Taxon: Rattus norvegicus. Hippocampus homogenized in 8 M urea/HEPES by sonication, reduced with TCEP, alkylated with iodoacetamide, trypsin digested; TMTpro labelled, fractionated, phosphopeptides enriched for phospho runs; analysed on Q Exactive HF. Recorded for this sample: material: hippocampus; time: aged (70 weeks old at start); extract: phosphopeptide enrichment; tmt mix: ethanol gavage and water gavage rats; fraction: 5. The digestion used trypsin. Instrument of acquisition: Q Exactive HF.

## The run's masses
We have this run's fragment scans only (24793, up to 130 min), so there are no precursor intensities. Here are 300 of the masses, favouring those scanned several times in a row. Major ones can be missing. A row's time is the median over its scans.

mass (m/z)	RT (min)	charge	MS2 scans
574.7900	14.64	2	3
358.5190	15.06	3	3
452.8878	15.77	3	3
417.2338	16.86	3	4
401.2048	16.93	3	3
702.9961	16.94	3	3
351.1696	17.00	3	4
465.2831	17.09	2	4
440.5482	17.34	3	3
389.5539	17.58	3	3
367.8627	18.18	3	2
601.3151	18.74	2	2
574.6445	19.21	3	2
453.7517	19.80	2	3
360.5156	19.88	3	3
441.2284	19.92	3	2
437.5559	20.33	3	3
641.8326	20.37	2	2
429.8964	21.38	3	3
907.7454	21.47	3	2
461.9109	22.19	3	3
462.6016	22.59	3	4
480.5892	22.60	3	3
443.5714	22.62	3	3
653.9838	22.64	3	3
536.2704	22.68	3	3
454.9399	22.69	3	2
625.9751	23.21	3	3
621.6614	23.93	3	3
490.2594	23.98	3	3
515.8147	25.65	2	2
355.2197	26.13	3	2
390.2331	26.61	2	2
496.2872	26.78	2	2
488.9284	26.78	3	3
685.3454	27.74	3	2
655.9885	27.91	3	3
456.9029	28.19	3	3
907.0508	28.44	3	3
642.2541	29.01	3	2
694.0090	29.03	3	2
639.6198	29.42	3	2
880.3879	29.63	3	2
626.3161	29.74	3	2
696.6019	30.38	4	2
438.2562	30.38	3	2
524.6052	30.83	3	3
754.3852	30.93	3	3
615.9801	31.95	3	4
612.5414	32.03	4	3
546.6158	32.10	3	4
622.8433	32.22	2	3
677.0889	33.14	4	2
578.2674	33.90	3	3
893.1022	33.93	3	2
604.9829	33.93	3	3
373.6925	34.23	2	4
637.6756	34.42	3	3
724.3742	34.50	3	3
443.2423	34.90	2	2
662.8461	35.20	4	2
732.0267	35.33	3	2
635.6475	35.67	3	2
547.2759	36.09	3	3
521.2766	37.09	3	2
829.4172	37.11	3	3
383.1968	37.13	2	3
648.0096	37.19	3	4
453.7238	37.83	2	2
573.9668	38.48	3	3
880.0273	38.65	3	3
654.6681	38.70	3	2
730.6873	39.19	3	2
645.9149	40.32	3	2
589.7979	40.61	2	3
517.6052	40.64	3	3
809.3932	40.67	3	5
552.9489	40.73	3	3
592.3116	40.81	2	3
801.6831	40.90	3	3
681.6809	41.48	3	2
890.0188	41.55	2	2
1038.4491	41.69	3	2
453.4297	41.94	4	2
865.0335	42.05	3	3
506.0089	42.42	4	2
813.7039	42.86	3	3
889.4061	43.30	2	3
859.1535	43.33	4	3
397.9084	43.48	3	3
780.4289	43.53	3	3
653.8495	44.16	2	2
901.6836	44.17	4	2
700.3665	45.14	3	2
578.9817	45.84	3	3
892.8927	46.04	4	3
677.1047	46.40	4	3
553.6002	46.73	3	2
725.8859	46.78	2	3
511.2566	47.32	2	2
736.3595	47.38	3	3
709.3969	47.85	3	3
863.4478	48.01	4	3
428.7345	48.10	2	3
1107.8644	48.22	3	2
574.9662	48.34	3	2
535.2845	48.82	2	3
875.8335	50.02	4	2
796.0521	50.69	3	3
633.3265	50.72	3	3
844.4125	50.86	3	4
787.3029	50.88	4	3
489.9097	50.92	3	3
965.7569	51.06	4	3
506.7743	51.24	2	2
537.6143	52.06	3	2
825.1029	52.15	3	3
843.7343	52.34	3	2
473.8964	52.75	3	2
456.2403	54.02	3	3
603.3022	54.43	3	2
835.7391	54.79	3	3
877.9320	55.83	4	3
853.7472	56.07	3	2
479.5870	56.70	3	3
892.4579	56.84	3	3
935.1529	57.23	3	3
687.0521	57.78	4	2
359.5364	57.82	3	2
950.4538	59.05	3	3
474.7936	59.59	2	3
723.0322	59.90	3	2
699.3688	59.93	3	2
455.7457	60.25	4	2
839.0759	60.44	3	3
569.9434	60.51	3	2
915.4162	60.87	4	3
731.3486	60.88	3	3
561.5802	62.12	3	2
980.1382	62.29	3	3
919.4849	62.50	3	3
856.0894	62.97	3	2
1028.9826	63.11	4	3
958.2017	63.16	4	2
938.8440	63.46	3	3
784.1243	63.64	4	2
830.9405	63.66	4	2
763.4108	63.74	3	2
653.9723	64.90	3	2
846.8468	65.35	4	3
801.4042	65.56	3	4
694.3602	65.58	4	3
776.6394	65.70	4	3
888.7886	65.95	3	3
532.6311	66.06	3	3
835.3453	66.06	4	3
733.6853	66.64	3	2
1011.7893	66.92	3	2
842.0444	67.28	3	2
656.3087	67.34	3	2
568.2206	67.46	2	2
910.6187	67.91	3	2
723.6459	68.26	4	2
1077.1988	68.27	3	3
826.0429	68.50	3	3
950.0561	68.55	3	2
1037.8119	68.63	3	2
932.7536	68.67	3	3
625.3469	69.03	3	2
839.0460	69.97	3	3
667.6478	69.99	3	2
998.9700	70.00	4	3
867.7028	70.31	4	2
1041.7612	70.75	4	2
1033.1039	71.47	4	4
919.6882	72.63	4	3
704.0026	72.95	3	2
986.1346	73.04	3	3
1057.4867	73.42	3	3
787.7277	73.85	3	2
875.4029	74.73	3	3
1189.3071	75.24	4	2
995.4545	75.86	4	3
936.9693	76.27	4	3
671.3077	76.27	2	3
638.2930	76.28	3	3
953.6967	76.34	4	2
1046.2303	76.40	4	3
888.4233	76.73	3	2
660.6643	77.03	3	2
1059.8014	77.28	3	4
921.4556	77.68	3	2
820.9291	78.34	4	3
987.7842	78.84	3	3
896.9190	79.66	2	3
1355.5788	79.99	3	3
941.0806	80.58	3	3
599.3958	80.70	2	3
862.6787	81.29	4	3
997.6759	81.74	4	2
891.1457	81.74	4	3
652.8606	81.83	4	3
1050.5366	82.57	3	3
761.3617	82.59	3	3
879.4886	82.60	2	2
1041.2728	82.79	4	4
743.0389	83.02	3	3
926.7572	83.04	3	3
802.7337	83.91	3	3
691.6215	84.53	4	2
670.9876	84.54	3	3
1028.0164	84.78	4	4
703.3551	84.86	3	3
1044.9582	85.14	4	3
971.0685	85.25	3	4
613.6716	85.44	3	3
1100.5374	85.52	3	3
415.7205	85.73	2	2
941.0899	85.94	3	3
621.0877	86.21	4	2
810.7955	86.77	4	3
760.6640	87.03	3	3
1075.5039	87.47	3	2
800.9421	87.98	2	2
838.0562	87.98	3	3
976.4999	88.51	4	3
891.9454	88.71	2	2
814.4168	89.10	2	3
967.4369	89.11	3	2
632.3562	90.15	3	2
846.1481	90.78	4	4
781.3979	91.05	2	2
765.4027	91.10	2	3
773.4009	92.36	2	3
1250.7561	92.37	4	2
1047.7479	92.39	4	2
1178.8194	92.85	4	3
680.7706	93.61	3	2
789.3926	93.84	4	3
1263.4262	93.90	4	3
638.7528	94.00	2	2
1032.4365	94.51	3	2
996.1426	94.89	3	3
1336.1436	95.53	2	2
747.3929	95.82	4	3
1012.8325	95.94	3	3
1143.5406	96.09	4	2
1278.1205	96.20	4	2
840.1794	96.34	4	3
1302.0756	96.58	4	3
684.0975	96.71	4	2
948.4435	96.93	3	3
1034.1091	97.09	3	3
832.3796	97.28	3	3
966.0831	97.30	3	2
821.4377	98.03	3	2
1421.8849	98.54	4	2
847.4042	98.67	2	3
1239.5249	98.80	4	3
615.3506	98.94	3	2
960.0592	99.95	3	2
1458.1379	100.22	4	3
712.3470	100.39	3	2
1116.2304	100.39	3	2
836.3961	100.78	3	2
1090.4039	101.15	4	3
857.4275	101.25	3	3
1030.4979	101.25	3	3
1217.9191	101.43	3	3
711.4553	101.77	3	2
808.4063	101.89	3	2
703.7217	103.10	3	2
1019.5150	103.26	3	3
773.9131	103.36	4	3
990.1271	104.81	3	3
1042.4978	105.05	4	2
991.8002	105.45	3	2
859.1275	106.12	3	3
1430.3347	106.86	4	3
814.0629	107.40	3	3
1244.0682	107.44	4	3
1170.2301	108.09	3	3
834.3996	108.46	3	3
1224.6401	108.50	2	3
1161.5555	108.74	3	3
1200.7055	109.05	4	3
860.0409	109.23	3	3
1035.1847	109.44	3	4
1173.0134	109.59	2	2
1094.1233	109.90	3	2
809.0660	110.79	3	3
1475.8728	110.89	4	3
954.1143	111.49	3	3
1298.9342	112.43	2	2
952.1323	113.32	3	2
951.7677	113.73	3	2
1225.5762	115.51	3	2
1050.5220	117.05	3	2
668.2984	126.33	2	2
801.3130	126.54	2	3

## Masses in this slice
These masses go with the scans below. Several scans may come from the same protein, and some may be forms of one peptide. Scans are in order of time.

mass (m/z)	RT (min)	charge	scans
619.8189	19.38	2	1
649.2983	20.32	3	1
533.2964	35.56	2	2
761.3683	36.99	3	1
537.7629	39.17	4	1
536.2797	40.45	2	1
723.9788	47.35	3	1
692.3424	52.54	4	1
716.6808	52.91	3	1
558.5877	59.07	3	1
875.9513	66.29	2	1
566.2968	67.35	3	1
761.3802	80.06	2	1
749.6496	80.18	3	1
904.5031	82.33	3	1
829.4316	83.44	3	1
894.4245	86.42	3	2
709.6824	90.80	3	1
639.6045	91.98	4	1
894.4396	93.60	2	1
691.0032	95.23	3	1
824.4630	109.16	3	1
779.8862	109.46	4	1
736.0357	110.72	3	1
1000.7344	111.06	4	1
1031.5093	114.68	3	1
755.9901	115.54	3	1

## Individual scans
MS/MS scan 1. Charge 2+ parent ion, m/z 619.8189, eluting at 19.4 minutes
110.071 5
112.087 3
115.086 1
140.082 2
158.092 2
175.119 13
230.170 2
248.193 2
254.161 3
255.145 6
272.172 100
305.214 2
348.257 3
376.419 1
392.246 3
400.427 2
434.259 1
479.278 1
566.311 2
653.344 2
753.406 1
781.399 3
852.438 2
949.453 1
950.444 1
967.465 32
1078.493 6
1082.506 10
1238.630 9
First choice: (+304.21)-SSSSQADPR, 99%
Protein: Receptor expression-enhancing protein (Reep2, A0A0G2K1L5)
What each peak is: y1 (175.119) | y2 (272.172) | b1 (392.246) | b2 (479.278) | b3 (566.311) | b4 (653.344) | b5 (781.399) | b6 (852.438) | b7 (967.465) | y1-NH3 (158.092) | y2-H2O (254.161) | y2-NH3 (255.145) | b7-H2O (949.453) | b7-NH3 (950.444) | a5 (753.406) | precursor (1238.630) | imm R-NH3 (112.087) | tag ion (305.214)

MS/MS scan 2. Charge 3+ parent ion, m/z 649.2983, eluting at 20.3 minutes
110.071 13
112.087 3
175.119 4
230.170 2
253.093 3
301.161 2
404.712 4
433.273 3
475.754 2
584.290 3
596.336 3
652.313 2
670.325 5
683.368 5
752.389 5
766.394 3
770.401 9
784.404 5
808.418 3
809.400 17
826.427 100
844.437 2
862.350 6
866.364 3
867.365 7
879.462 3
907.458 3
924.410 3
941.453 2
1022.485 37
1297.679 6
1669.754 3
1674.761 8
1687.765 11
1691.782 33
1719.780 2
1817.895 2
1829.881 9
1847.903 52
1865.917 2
First choice: (+304.21)-GAYSSHDPQGSRGS(+79.97)R, 65%; (+304.21)-GAYSSHDPQGS(+79.97)RGSR, 35%
Too few site-determining ions to place the modification firmly.
Protein: Potassium voltage-gated channel subfamily A member 4 (Kcna4, P15385)
What each peak is, assuming the first: y1 (175.119) | y8 (924.410) | b2 (433.273) | b3 (596.336) | b4 (683.368) | b5 (770.401) | b6 (907.458) | b7 (1022.485) | y3-H3PO4 (301.161) | y8-H3PO4 (826.427) | y9-H3PO4 (941.453) | b5-H2O (752.389) | a6 (879.462) | internal-HD (253.093) | imm H (110.071) | imm R-NH3 (112.087)

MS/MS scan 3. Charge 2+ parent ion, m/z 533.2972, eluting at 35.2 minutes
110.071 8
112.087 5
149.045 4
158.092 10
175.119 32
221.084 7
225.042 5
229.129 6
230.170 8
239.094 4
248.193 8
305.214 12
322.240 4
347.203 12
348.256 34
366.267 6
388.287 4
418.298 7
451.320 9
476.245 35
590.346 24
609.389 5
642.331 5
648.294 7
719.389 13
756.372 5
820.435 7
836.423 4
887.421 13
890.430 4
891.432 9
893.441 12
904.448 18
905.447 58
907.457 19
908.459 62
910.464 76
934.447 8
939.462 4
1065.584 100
First choice: (+304.21)-IGDETAR, 99%
Protein: Transmembrane protein 11, mitochondrial (Tmem11, B0BN86)
What each peak is: y1 (175.119) | y3 (347.203) | y4 (476.245) | y6 (648.294) | b1 (418.298) | b3 (590.346) | b4 (719.389) | b5 (820.435) | y1-NH3 (158.092) | y2-NH3 (229.129) | precursor (1065.584) | imm R-NH3 (112.087) | tag ion (305.214)

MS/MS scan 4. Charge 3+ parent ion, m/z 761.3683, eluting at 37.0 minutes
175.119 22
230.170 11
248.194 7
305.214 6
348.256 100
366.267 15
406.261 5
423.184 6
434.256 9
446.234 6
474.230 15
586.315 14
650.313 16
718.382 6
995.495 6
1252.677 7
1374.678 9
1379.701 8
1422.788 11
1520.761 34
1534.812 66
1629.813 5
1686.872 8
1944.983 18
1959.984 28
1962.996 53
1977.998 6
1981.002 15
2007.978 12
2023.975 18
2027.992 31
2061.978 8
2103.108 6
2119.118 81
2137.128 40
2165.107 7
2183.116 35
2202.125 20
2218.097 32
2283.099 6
First choice: (+304.21)-EM(+15.99)S(+79.97)PGQSTASK(+304.21)PSDR, 90%
Protein: Guanine nucleotide-binding protein-like 3 (Gnl3, Q811S9)
What each peak is: y1 (175.119) | y4 (474.230) | y9 (1252.677) | y12 (1534.812) | b1 (434.256) | b3-H3PO4 (650.313) | a1 (406.261) | tag ion (305.214)

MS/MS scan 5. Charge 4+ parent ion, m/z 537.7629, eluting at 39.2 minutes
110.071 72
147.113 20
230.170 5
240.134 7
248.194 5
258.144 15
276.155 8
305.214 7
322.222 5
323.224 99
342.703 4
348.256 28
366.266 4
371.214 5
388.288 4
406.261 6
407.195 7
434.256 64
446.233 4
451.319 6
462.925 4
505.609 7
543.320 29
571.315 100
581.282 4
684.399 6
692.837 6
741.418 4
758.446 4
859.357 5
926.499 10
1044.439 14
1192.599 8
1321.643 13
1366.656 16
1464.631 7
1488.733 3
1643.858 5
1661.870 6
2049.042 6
First choice: (+304.21)-EHLGQGSS(+79.97)QEMEK(+304.21), 50%; (+304.21)-EHLGQGS(+79.97)SQEMEK(+304.21), 45%
Too few site-determining ions to place the modification firmly.
Protein: Secretogranin-2 (Scg2, P10362)
What each peak is, assuming the first: y1 (451.319) | y10 (1464.631) | b1 (434.256) | b2 (571.315) | b3 (684.399) | b3 2+ (342.703) | b4 (741.418) | b4 2+ (371.214) | b6 (926.499) | y10-H3PO4 (1366.656) | a1 (406.261) | a2 (543.320) | imm H (110.071) | tag ion (305.214)

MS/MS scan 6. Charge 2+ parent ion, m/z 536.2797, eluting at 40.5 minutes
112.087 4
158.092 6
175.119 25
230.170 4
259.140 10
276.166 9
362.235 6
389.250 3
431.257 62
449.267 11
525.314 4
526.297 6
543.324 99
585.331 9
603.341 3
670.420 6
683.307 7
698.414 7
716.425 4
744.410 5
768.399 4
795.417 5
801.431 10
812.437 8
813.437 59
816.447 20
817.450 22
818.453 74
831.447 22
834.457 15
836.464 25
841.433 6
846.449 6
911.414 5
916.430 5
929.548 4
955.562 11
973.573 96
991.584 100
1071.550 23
First choice: (+304.21)-GS(+79.97)PGLTR, 99%
Protein: PEX5-related protein (Pex5l, Q925N3)
What each peak is: y1 (175.119) | y2 (276.166) | y3 (389.250) | y5 (543.324) | b1 (362.235) | b4 (683.307) | y1-NH3 (158.092) | y2-NH3 (259.140) | y5-H2O (525.314) | y5-NH3 (526.297) | b2-H3PO4 (431.257) | b4-H3PO4 (585.331) | b5-H3PO4 (698.414) | precursor (1071.550) | imm R-NH3 (112.087)

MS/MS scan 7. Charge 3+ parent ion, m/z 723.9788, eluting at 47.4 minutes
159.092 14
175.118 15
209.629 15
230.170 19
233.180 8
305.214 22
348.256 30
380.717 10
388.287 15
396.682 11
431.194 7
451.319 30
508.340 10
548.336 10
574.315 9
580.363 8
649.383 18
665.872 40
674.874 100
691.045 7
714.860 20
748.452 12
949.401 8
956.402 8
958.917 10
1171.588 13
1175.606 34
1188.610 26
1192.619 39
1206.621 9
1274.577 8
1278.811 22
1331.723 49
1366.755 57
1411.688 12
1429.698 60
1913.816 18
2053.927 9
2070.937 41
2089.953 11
First choice: (+304.21)-ATATWC(+57.02)TDS(+79.97)GSDDSRR, 75%; (+304.21)-ATATWC(+57.02)TDSGS(+79.97)DDSRR, 10%; none of these, 15%
Too few site-determining ions to place the modification firmly.
Protein: WD repeat and FYVE domain-containing protein 3 (Wdfy3, A0A8I6A7K7)
What each peak is, assuming the first: y1 (175.118) | y3 2+ (209.629) | y7 2+ (396.682) | b3 (548.336) | b4 (649.383) | y8-H3PO4 2+ (431.194) | a1 (348.256) | imm W (159.092) | tag ion (305.214)

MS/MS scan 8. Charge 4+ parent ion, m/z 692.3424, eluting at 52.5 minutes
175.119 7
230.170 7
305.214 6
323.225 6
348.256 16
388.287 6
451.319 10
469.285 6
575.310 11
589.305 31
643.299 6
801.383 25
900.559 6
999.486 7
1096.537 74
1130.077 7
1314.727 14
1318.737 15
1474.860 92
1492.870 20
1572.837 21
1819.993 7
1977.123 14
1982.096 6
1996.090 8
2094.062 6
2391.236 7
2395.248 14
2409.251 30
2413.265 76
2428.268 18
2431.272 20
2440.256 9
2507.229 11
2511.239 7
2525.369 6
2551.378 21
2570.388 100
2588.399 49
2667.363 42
First choice: (+304.21)-S(+79.97)NSLRK(+304.21)ES(+79.97)PPTPDQGAASR, 75%; (+304.21)-SNS(+79.97)LRK(+304.21)ES(+79.97)PPTPDQGAASR, 15%
Too few site-determining ions to place the modification firmly.
Protein: Serine/threonine-protein kinase PAK 5 (Pak5, D4A280)
What each peak is, assuming the first: y1 (175.119) | y6 (589.305) | y8 (801.383) | y10 (999.486) | y11 (1096.537) | y16 (2094.062) | y16-H3PO4 (1996.090) | b3-H3PO4 (575.310) | b8-H3PO4 (1572.837) | tag ion (305.214)

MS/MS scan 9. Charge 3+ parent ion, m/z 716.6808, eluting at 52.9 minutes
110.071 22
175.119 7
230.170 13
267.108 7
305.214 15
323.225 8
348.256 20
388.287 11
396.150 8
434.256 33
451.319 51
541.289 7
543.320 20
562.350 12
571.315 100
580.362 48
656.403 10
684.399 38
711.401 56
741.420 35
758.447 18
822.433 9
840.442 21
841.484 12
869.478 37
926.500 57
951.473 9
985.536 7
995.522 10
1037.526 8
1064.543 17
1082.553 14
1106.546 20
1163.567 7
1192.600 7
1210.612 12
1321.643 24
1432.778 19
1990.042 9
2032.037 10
First choice: (+304.21)-EHLGQGSS(+79.97)QEMEK(+304.21), 80%; (+304.21)-EHLGQGS(+79.97)SQEMEK(+304.21), 20%
Too few site-determining ions to place the modification firmly.
Protein: Secretogranin-2 (Scg2, P10362)
What each peak is, assuming the first: y1 (451.319) | y2 (580.362) | y3 (711.401) | y4 (840.442) | b1 (434.256) | b2 (571.315) | b3 (684.399) | b4 (741.420) | b5 (869.478) | b6 (926.500) | y2-H2O (562.350) | y4-H2O (822.433) | y5-NH3 (951.473) | y6-H3PO4 (1037.526) | b7-H2O (995.522) | b8-H3PO4 (1082.553) | b9-H3PO4 (1210.612) | a2 (543.320) | a3 (656.403) | a5 (841.484) | imm H (110.071) | tag ion (305.214)

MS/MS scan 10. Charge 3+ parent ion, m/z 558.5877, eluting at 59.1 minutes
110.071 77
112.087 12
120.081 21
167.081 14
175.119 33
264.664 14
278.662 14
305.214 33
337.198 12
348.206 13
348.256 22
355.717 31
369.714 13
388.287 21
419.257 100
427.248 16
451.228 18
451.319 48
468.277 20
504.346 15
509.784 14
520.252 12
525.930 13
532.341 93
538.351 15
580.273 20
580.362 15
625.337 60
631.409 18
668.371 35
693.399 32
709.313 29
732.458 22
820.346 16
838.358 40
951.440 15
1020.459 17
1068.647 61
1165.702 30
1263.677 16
First choice: (+304.21)-NHS(+79.97)LEEEFER, 99%
Protein: PEX5-related protein (Pex5l, Q925N3)
What each peak is: y1 (175.119) | y3 (451.228) | y4 (580.273) | y5 (709.313) | y6 (838.358) | y7 (951.440) | b1 (419.257) | b2 2+ (278.662) | y6-H2O (820.346) | y8-H3PO4 (1020.459) | b3-H3PO4 (625.337) | b4-H3PO4 2+ (369.714) | precursor-H3PO4 3+ (525.930) | imm H (110.071) | imm R-NH3 (112.087) | imm F (120.081) | tag ion (305.214)

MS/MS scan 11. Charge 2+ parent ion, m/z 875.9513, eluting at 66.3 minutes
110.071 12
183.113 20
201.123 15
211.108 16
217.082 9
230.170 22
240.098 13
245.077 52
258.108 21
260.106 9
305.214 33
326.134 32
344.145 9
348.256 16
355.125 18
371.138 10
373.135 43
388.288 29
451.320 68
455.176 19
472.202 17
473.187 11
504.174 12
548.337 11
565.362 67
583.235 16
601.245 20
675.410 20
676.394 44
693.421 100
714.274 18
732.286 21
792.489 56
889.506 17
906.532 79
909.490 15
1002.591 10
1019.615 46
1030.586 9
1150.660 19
First choice: EVDEQMLNVQNK(+304.21), 99%
Protein: Tubulin beta-5 chain (Tubb5, P69897) (or a close relative)
What each peak is: y1 (451.320) | y2 (565.362) | y3 (693.421) | y4 (792.489) | y5 (906.532) | y6 (1019.615) | y7 (1150.660) | b3 (344.145) | b4 (473.187) | b5 (601.245) | b6 (732.286) | y2-NH3 (548.337) | y3-H2O (675.410) | y3-NH3 (676.394) | y5-NH3 (889.506) | y6-NH3 (1002.591) | b2-H2O (211.108) | b3-H2O (326.134) | b4-H2O (455.176) | b5-H2O (583.235) | b6-H2O (714.274) | a2 (201.123) | internal-DE-CO (217.082) | internal-EQ-H2O (240.098) | internal-DE (245.077) | internal-EQ (258.108) | internal-QM (260.106) | internal-DEQ-H2O (355.125) | internal-DEQ (373.135) | internal-VDEQ (472.202) | internal-DEQM (504.174) | tag ion (305.214)

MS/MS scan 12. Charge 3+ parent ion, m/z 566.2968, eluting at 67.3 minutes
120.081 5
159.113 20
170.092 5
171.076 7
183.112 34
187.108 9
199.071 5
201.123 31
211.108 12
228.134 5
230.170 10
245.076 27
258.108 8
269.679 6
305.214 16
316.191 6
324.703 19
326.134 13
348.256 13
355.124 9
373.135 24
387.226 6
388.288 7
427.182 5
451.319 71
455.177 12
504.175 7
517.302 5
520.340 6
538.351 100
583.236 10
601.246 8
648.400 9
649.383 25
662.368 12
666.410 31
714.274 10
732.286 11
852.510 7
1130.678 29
First choice: EVDEQMLSVQSK(+304.21), 99%
Protein: a variant or close relative of Tubulin beta-5 chain (Tubb5, P69897)
What each peak is: y1 (451.319) | y2 (538.351) | y2 2+ (269.679) | y3 (666.410) | y5 (852.510) | b5 (601.246) | b6 (732.286) | y2-H2O (520.340) | y3-H2O (648.400) | y3-NH3 (649.383) | y3-H2O 2+ (324.703) | b2-H2O (211.108) | b3-H2O (326.134) | b4-H2O (455.177) | b5-H2O (583.236) | b6-H2O (714.274) | a2 (201.123) | internal-SV-CO (159.113) | internal-SV (187.108) | internal-VQ (228.134) | internal-DE (245.076) | internal-EQ (258.108) | internal-DEQ-H2O (355.124) | internal-DEQ (373.135) | internal-DEQM (504.175) | tag ion (305.214)

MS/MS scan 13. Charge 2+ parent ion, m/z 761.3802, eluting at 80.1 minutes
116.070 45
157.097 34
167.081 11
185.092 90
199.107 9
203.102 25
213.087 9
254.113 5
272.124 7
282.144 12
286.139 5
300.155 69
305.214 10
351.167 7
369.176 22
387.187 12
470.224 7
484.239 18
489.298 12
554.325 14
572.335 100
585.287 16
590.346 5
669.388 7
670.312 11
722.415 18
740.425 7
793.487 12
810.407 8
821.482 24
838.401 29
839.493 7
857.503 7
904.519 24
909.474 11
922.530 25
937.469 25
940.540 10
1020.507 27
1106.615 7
First choice: (+304.21)-PST(+79.97)PAVTPSPSP, 98%
Protein: Copine-6 (Cpne6, A6KH05)
What each peak is: y1 (116.070) | y2 (203.102) | y3 (300.155) | y4 (387.187) | y5 (484.239) | y6 (585.287) | b2 (489.298) | b3 (670.312) | b5 (838.401) | b6 (937.469) | y2-H2O (185.092) | y3-H2O (282.144) | y4-H2O (369.176) | b3-H3PO4 (572.335) | b4-H3PO4 (669.388) | b5-H3PO4 (740.425) | b6-H3PO4 (839.493) | b7-H3PO4 (940.540) | b7-H2O (1020.507) | a5 (810.407) | a6 (909.474) | internal-TP (199.107) | internal-SPS-H2O (254.113) | internal-SPS (272.124) | internal-TPS (286.139) | tag ion (305.214)

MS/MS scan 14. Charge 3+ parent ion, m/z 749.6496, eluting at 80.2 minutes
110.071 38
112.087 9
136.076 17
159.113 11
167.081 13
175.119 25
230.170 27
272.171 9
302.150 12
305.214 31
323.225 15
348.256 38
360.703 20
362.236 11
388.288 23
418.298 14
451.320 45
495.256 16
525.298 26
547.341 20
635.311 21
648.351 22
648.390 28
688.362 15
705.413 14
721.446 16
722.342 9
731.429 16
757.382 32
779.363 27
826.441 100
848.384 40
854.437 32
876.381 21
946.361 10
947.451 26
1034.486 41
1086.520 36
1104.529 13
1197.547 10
First choice: (+304.21)-GYYS(+79.97)PYSVS(+79.97)GSGSTAGSR, 99%
Protein: Plectin (Plec, P30427)
What each peak is: y1 (175.119) | y7 (635.311) | y8 (722.342) | y9 (779.363) | y10 (946.361) | b1 (362.236) | b2 (525.298) | b3 (688.362) | y10-H3PO4 (848.384) | y11-H3PO4 (947.451) | y12-H3PO4 (1034.486) | y13-H3PO4 (1197.547) | b4-H3PO4 (757.382) | b5-H3PO4 (854.437) | b7-H3PO4 (1104.529) | imm R-NH3 (112.087) | imm Y (136.076) | tag ion (305.214)

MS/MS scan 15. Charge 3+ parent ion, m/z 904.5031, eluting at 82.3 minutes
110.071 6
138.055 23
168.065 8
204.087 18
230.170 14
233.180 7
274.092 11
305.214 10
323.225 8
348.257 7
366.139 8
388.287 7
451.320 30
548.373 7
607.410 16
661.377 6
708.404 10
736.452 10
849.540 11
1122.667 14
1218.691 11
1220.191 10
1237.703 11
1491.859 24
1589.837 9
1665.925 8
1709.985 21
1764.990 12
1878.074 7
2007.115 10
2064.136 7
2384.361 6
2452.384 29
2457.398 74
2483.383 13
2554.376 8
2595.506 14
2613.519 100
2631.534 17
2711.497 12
First choice: (+304.21)-RMSK(+304.21)S(+79.97)PVDSSVLEGVK(+304.21), 55%; (+304.21)-RMS(+79.97)K(+304.21)SPVDSSVLEGVK(+304.21), 45%
Too few site-determining ions to place the modification firmly.
Protein: PEX5-related protein (Pex5l, Q925N3)
What each peak is, assuming the first: y1 (451.320) | y3 (607.410) | y4 (736.452) | y5 (849.540) | y8 (1122.667) | y9 (1237.703) | b8 (1589.837) | y11-H2O 2+ (708.404) | b3-H2O (661.377) | b8-H3PO4 (1491.859) | b10-H3PO4 (1665.925) | b11-H3PO4 (1764.990) | b12-H3PO4 (1878.074) | b13-H3PO4 (2007.115) | b14-H3PO4 (2064.136) | precursor (2711.497) | tag ion (305.214)

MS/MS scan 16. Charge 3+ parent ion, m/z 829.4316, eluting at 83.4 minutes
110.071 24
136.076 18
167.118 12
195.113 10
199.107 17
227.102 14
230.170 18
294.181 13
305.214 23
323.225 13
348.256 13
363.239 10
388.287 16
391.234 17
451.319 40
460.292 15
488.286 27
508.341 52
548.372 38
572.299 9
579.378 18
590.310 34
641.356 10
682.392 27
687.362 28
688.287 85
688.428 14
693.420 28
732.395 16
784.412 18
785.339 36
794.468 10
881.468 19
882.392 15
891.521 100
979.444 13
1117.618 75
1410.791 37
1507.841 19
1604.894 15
First choice: (+304.21)-SS(+79.97)EPPPPPPVPEPTNAGK(+304.21), 75%; (+304.21)-S(+79.97)SEPPPPPPVPEPTNAGK(+304.21), 20%
Too few site-determining ions to place the modification firmly.
Protein: General transcription factor II-I (Gtf2i, Q5U2Y1)
What each peak is, assuming the first: y1 (451.319) | y2 (508.341) | y3 (579.378) | y4 (693.420) | y5 (794.468) | y6 (891.521) | y8 (1117.618) | y11 (1410.791) | y12 (1507.841) | y13 (1604.894) | b3 (688.287) | b4 (785.339) | b5 (882.392) | b6 (979.444) | b3-H3PO4 (590.310) | b4-H3PO4 (687.362) | b5-H3PO4 (784.412) | b6-H3PO4 (881.468) | internal-PP-CO (167.118) | internal-PP (195.113) | internal-PT (199.107) | internal-EP (227.102) | internal-PPV (294.181) | internal-PPPV (391.234) | internal-PPPPV (488.286) | tag ion (305.214)

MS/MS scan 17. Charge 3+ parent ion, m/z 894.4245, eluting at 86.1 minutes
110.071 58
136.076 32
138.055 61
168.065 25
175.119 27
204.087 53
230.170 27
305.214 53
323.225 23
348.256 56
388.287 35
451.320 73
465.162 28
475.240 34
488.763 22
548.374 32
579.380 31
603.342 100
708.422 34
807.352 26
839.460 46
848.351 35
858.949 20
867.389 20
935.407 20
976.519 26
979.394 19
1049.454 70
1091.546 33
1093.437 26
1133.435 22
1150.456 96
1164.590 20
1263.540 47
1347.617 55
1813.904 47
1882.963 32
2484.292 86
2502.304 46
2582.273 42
First choice: (+304.21)-SQT(+79.97)PS(+79.97)PSTLNIDHMEQK(+304.21), 85%; (+304.21)-S(+79.97)QTPS(+79.97)PSTLNIDHMEQK(+304.21), 10%
Too few site-determining ions to place the modification firmly.
Protein: Ral GTPase-activating protein subunit alpha-1 (Ralgapa1, O55007)
What each peak is, assuming the first: y1 (451.320) | y2 (579.380) | y3 (708.422) | y4 (839.460) | y5 (976.519) | y5 2+ (488.763) | y6 (1091.546) | y12 2+ (858.949) | y14-H3PO4 (1882.963) | b3-H3PO4 (603.342) | b5-H3PO4 (867.389) | imm H (110.071) | tag ion (305.214)

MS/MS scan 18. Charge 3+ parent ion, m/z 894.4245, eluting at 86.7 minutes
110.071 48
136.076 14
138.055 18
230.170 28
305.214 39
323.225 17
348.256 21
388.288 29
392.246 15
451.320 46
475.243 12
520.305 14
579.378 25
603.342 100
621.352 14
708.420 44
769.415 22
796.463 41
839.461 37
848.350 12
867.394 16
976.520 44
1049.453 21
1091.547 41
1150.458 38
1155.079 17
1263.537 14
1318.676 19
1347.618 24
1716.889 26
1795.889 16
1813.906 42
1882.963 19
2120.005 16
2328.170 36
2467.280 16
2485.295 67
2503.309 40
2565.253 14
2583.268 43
Same precursor as scan 17. Recurring here: scan 17's y1, y2, y3, y4, y5 and y6.
First choice: (+304.21)-SQT(+79.97)PS(+79.97)PSTLNIDHMEQK(+304.21), 90%; (+304.21)-SQTPS(+79.97)PS(+79.97)TLNIDHMEQK(+304.21), 5%
Too few site-determining ions to place the modification firmly.
Protein: Ral GTPase-activating protein subunit alpha-1 (Ralgapa1, O55007)
What each peak is, assuming the first: y1 (451.320) | y2 (579.378) | y3 (708.420) | y4 (839.461) | y5 (976.520) | y6 (1091.547) | y8 (1318.676) | y12 (1716.889) | b1 (392.246) | b2 (520.305) | y14-H3PO4 (1882.963) | b3-H3PO4 (603.342) | b5-H3PO4 (867.394) | imm H (110.071) | tag ion (305.214)

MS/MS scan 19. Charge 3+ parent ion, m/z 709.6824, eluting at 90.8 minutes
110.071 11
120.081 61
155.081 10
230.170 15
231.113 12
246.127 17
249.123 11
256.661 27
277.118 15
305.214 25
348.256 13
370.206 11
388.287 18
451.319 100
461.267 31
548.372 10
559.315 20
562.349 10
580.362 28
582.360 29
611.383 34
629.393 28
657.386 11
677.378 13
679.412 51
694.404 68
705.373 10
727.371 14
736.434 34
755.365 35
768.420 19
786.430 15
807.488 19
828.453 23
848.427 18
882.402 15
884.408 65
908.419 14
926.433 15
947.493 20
First choice: (+304.21)-SS(+79.97)PVEFEC(+57.02)INEK(+304.21), 90%; (+304.21)-S(+79.97)SPVEFEC(+57.02)INEK(+304.21), 5%
Too few site-determining ions to place the modification firmly.
Protein: Copine 3 (Cpne3, D3ZLA3)
What each peak is, assuming the first: y1 (451.319) | y2 (580.362) | y3 (694.404) | y4 (807.488) | b4 (755.365) | b5 (884.408) | y2-H2O (562.349) | y3-NH3 (677.378) | y9-H2O 2+ (727.371) | b2-H3PO4 (461.267) | b4-H3PO4 (657.386) | b5-H3PO4 (786.430) | internal-EF-CO (249.123) | internal-EF (277.118) | imm F (120.081) | tag ion (305.214)

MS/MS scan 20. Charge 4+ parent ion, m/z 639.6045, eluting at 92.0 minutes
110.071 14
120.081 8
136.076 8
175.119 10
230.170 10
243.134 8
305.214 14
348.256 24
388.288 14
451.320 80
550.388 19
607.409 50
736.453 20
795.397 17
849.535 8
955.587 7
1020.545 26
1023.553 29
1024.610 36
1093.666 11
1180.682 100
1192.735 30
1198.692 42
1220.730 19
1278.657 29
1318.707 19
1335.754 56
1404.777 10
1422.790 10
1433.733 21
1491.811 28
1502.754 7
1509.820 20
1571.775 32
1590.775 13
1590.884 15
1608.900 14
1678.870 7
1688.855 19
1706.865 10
First choice: (+304.21)-MSK(+304.21)S(+79.97)PVDSSVLEGVK(+304.21), 98%
Protein: PEX5-related protein (Pex5l, Q925N3)
What each peak is: y1 (451.320) | y2 (550.388) | y3 (607.409) | y4 (736.453) | y5 (849.535) | b3 (955.587) | b6 (1318.707) | b7 (1433.733) | b10 (1706.865) | b4-H3PO4 (1024.610) | b6-H3PO4 (1220.730) | b7-H3PO4 (1335.754) | b8-H3PO4 (1422.790) | b8-H2O (1502.754) | b9-H3PO4 (1509.820) | b9-NH3 (1590.775) | b9-H2O 2+ (795.397) | b10-H3PO4 (1608.900) | b10-H2O (1688.855) | a10 (1678.870) | internal-LE (243.134) | tag ion (305.214)

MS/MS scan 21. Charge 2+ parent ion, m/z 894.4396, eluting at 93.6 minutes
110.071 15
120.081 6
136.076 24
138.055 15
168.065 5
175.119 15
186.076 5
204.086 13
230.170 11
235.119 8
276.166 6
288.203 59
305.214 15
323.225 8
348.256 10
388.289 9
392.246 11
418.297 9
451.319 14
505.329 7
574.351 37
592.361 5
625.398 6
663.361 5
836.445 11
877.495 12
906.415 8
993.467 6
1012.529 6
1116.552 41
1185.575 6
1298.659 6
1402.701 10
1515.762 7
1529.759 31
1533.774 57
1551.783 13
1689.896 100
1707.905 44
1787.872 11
First choice: (+304.21)-SLS(+79.97)PLSASEEDLR, 99%
Protein: PWWP domain-containing DNA repair factor 3A (Pwwp3a, B1H224)
What each peak is: y1 (175.119) | y2 (288.203) | y8 (906.415) | y10 (1116.552) | b1 (392.246) | b2 (505.329) | y11-H3PO4 (1185.575) | y12-H3PO4 (1298.659) | b3-H3PO4 (574.351) | b11-H3PO4 (1402.701) | precursor (1787.872) | tag ion (305.214)

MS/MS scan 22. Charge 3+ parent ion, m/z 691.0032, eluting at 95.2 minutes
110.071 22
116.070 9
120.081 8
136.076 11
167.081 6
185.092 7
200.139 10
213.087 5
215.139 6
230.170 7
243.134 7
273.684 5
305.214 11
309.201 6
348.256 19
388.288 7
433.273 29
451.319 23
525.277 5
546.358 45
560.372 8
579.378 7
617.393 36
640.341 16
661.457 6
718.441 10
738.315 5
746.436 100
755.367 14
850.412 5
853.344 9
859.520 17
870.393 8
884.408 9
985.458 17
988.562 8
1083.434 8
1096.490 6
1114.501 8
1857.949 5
First choice: (+304.21)-QLAELETEDGLRES(+79.97)P, 99%
Protein: Myotubularin-related protein 9 (Mtmr9, A6K6G4)
What each peak is: y1 (116.070) | y6 (738.315) | y7 (853.344) | y9 (1083.434) | b1 (433.273) | b2 (546.358) | b3 (617.393) | b4 (746.436) | b5 (859.520) | b6 (988.562) | y2-H3PO4 (185.092) | y6-H3PO4 (640.341) | y7-H3PO4 (755.367) | y8-H3PO4 (884.408) | y9-H3PO4 (985.458) | y10-H3PO4 (1114.501) | b14-H3PO4 (1857.949) | a4 (718.441) | internal-EL-CO (215.139) | internal-EL (243.134) | tag ion (305.214)

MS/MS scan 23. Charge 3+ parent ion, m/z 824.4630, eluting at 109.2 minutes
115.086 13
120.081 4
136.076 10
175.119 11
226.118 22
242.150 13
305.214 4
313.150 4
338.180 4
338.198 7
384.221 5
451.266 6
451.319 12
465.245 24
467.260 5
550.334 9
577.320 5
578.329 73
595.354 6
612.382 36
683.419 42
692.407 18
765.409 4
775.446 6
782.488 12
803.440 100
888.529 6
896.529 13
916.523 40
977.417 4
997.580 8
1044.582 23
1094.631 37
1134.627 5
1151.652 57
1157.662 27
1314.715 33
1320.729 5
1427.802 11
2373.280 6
First choice: (+304.21)-C(+57.02)LPQIQLYGPTNVAPIINR, 99%
Protein: Copine-6 (Cpne6, A6KH05)
What each peak is: y1 (175.119) | y5 (612.382) | y6 (683.419) | y7 (782.488) | y8 (896.529) | y9 (997.580) | y10 (1094.631) | y11 (1151.652) | y12 (1314.715) | y13 (1427.802) | b1 (465.245) | b2 (578.329) | b4 (803.440) | b5 (916.523) | b6 (1044.582) | b7 (1157.662) | b8 (1320.729) | y5-NH3 (595.354) | y11-NH3 (1134.627) | a2 (550.334) | a4 (775.446) | a5 (888.529) | internal-PQ (226.118) | internal-QI (242.150) | internal-PTN (313.150) | internal-PQIQ (467.260) | imm Y (136.076) | tag ion (305.214)

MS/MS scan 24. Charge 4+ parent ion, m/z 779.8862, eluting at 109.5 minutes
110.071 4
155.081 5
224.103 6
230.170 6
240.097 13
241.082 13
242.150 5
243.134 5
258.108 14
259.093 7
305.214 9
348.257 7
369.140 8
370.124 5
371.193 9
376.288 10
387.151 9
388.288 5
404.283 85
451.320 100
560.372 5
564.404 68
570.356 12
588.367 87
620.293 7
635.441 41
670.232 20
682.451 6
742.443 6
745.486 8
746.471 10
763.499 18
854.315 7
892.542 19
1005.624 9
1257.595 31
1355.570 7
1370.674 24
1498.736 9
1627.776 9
First choice: (+304.21)-VPSPGS(+79.97)SEDDLQEEEQLEQAIK(+304.21), 60%; (+304.21)-VPSPGSS(+79.97)EDDLQEEEQLEQAIK(+304.21), 40%
Too few site-determining ions to place the modification firmly.
Protein: Secretogranin-2 (Scg2, P10362)
What each peak is, assuming the first: y1 (451.320) | y2 (564.404) | y3 (635.441) | y4 (763.499) | y5 (892.542) | y6 (1005.624) | b1 (404.283) | b3 (588.367) | b5 (742.443) | b10 (1355.570) | y4-H2O (745.486) | y4-NH3 (746.471) | b3-H2O (570.356) | b10-H3PO4 (1257.595) | b11-H3PO4 (1370.674) | b12-H3PO4 (1498.736) | b13-H3PO4 (1627.776) | a1 (376.288) | a3 (560.372) | internal-PG (155.081) | internal-QE-H2O (240.097) | internal-EE-H2O (241.082) | internal-LQ (242.150) | internal-LE (243.134) | internal-QE (258.108) | internal-EE (259.093) | internal-QEE-H2O (369.140) | internal-LQE (371.193) | internal-QEE (387.151) | tag ion (305.214)

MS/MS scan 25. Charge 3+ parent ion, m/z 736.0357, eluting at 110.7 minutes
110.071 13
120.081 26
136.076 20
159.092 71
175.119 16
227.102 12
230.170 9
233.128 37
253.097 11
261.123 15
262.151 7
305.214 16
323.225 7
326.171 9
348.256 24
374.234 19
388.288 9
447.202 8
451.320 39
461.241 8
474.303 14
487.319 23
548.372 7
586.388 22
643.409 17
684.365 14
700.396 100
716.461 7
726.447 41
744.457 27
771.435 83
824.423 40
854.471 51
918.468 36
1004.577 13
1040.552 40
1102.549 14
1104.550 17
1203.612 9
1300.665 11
First choice: (+304.21)-S(+79.97)LVGTPYWM(+15.99)APEVISR, 99%
Protein: Serine/threonine-protein kinase PAK 5 (Pak5, D4A280)
What each peak is: y1 (175.119) | y2 (262.151) | y4 (474.303) | y6 (700.396) | y7 (771.435) | y8 (918.468) | y9 (1104.550) | b3 (684.365) | b7 (1102.549) | y8-CH4SO (854.471) | y9-CH4SO (1040.552) | y10-CH4SO (1203.612) | y11-CH4SO (1300.665) | b2-H3PO4 (487.319) | b3-H3PO4 (586.388) | b4-H3PO4 (643.409) | b5-H3PO4 (744.457) | b5-H2O (824.423) | b7-H3PO4 (1004.577) | internal-PE (227.102) | internal-PY-CO (233.128) | internal-PY (261.123) | internal-PEV (326.171) | internal-PYW (447.202) | imm Y (136.076) | imm W (159.092) | tag ion (305.214)

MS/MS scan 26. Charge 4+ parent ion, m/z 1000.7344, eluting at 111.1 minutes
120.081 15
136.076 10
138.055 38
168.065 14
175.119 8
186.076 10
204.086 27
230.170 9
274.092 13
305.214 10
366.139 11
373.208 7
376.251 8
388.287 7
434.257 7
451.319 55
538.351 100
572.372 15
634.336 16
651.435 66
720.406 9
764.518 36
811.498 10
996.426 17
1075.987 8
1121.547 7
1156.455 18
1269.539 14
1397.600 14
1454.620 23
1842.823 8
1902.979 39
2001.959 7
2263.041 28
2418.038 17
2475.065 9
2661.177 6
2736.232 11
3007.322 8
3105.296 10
First choice: (+304.21)-EAESC(+57.02)DC(+57.02)LQGFQLTHS(+79.97)LGGGTGSGMGTLLISK(+304.21), 35%; (+304.21)-EAESC(+57.02)DC(+57.02)LQGFQLTHSLGGGTGS(+79.97)GMGTLLISK(+304.21), 20%; (+304.21)-EAESC(+57.02)DC(+57.02)LQGFQLTHSLGGGTGSGMGT(+79.97)LLISK(+304.21), 15%; (+304.21)-EAESC(+57.02)DC(+57.02)LQGFQLT(+79.97)HSLGGGTGSGMGTLLISK(+304.21), 10%; none of these, 20%
Too few site-determining ions to place the modification firmly.
Protein: Tubulin beta-5 chain (Tubb5, P69897) (or a close relative)
What each peak is, assuming the first: y1 (451.319) | y2 (538.351) | y3 (651.435) | y4 (764.518) | b1 (434.257) | b3 (634.336) | b6 (996.426) | b7 (1156.455) | b8 (1269.539) | b9 (1397.600) | b10 (1454.620) | b13 (1842.823) | b18 (2418.038) | b19 (2475.065) | b17-H3PO4 (2263.041) | b24-H3PO4 (2736.232) | b27-H2O (3105.296) | imm F (120.081) | tag ion (305.214)

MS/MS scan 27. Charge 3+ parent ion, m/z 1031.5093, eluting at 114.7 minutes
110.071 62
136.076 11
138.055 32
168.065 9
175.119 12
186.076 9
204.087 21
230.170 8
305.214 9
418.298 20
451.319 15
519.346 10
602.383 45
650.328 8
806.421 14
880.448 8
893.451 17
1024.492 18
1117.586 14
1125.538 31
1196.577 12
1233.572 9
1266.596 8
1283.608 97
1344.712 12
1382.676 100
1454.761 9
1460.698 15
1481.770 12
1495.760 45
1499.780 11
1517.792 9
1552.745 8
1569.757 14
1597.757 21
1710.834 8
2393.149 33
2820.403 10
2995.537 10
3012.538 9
First choice: (+304.21)-LTT(+79.97)PTYGDLNHLVSATMSGVTTC(+57.02)LR, 98%
Protein: Tubulin beta-5 chain (Tubb5, P69897) (or a close relative)
What each peak is: y1 (175.119) | y5 (650.328) | y7 (806.421) | y8 (893.451) | y9 (1024.492) | y10 (1125.538) | y11 (1196.577) | y12 (1283.608) | y13 (1382.676) | y14 (1495.760) | y22 (2393.149) | b1 (418.298) | b2 (519.346) | b8 (1233.572) | b10 (1460.698) | b11 (1597.757) | b12 (1710.834) | b3-H3PO4 (602.383) | b5-H2O (880.448) | b11-H3PO4 (1499.780) | b24-H3PO4 (2820.403) | a11 (1569.757) | imm H (110.071) | imm Y (136.076) | tag ion (305.214)

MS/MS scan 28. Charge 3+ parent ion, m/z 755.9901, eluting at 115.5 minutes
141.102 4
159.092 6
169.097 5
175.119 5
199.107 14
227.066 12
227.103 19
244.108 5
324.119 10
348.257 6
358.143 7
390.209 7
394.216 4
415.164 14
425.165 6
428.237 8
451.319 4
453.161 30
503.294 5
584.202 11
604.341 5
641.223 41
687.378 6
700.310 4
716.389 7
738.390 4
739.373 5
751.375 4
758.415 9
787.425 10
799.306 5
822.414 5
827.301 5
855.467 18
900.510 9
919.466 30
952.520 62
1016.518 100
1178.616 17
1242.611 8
First choice: (+42.01)-S(+79.97)DPEMGWVPEPPAM(+15.99)TLGASR, 99%
Protein: Copine-6 (Cpne6, A6KH05)
What each peak is: y1 (175.119) | y4 (390.209) | y5 (503.294) | y6 (604.341) | y7 (751.375) | y8 (822.414) | y9 (919.466) | y10 (1016.518) | y12 (1242.611) | y7-CH4SO (687.378) | y8-CH4SO (758.415) | y9-CH4SO (855.467) | y10-CH4SO (952.520) | y12-CH4SO (1178.616) | b2-H3PO4 (227.066) | b3-H3PO4 (324.119) | b4-H3PO4 (453.161) | b5-H3PO4 (584.202) | b6-H3PO4 (641.223) | b7-H3PO4 (827.301) | internal-PA-CO (141.102) | internal-PA (169.097) | internal-PE-CO (199.107) | internal-PE (227.103) | internal-GW (244.108) | internal-PEM (358.143) | internal-PEMG (415.164) | internal-PEMGWV (700.310) | imm W (159.092)

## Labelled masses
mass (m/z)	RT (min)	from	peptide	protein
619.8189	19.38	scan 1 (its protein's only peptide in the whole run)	(+304.21)-SSSSQADPR	Reep2 (rests on one peptide)
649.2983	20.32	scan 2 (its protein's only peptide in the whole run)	(+304.21)-GAYSSHDPQGSRGS(+79.97)R (site uncertain)	Kcna4 (rests on one peptide)
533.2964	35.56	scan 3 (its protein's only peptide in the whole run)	(+304.21)-IGDETAR	Tmem11 (rests on one peptide)
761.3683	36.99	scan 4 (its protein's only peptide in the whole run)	(+304.21)-EM(+15.99)S(+79.97)PGQSTASK(+304.21)PSDR	Gnl3 (rests on one peptide)
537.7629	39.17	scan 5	(+304.21)-EHLGQGSS(+79.97)QEMEK(+304.21) (site uncertain)	Scg2
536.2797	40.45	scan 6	(+304.21)-GS(+79.97)PGLTR	Pex5l
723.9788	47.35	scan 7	(+304.21)-ATATWC(+57.02)TDS(+79.97)GSDDSRR (site uncertain)	Wdfy3
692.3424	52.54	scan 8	(+304.21)-S(+79.97)NSLRK(+304.21)ES(+79.97)PPTPDQGAASR (site uncertain)	Pak5
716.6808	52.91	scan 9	(+304.21)-EHLGQGSS(+79.97)QEMEK(+304.21) (site uncertain)	Scg2
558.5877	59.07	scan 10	(+304.21)-NHS(+79.97)LEEEFER	Pex5l
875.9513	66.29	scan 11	EVDEQMLNVQNK(+304.21)	Tubb5 (or a close relative)
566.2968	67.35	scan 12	EVDEQMLSVQSK(+304.21)	a variant or close relative of Tubb5
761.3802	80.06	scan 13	(+304.21)-PST(+79.97)PAVTPSPSP	Cpne6
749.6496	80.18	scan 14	(+304.21)-GYYS(+79.97)PYSVS(+79.97)GSGSTAGSR	Plec
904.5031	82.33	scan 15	(+304.21)-RMSK(+304.21)S(+79.97)PVDSSVLEGVK(+304.21) (site uncertain)	Pex5l
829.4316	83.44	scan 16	(+304.21)-SS(+79.97)EPPPPPPVPEPTNAGK(+304.21) (site uncertain)	Gtf2i
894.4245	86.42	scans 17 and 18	(+304.21)-SQT(+79.97)PS(+79.97)PSTLNIDHMEQK(+304.21) (site uncertain)	Ralgapa1
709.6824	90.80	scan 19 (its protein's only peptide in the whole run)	(+304.21)-SS(+79.97)PVEFEC(+57.02)INEK(+304.21) (site uncertain)	Cpne3 (rests on one peptide)
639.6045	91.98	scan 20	(+304.21)-MSK(+304.21)S(+79.97)PVDSSVLEGVK(+304.21)	Pex5l
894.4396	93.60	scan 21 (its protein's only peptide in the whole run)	(+304.21)-SLS(+79.97)PLSASEEDLR	Pwwp3a (rests on one peptide)
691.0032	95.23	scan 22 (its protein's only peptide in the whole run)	(+304.21)-QLAELETEDGLRES(+79.97)P	Mtmr9 (rests on one peptide)
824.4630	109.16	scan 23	(+304.21)-C(+57.02)LPQIQLYGPTNVAPIINR	Cpne6
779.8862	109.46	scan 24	(+304.21)-VPSPGS(+79.97)SEDDLQEEEQLEQAIK(+304.21) (site uncertain)	Scg2
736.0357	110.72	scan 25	(+304.21)-S(+79.97)LVGTPYWM(+15.99)APEVISR	Pak5
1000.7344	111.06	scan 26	(+304.21)-EAESC(+57.02)DC(+57.02)LQGFQLTHS(+79.97)LGGGTGSGMGTLLISK(+304.21) (site uncertain)	Tubb5 (or a close relative)
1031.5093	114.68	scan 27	(+304.21)-LTT(+79.97)PTYGDLNHLVSATMSGVTTC(+57.02)LR	Tubb5 (or a close relative)
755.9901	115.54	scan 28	(+42.01)-S(+79.97)DPEMGWVPEPPAM(+15.99)TLGASR	Cpne6

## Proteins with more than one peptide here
- Scans 5, 9 and 24: 2 peptides of Secretogranin-2 (Scg2, P10362). These scans cover residues 529-563 of its 619 residues.
- Scans 6, 10, 15 and 20: 4 peptides of PEX5-related protein (Pex5l, Q925N3). These scans cover residues 235-244 and 412-434 of its 602 residues.
- Scans 8 and 25: 2 peptides of Serine/threonine-protein kinase PAK 5 (Pak5, D4A280). These scans cover residues 97-115 and 601-616 of its 718 residues.
- Scans 11, 12, 26 and 27: 4 peptides of Tubulin beta-5 chain (Tubb5, P69897) or of its close relatives.
- Scans 13, 23 and 28: 3 peptides of Copine-6 (Cpne6, A6KH05). These scans cover residues 2-21, 400-418 and 546-557 of its 557 residues.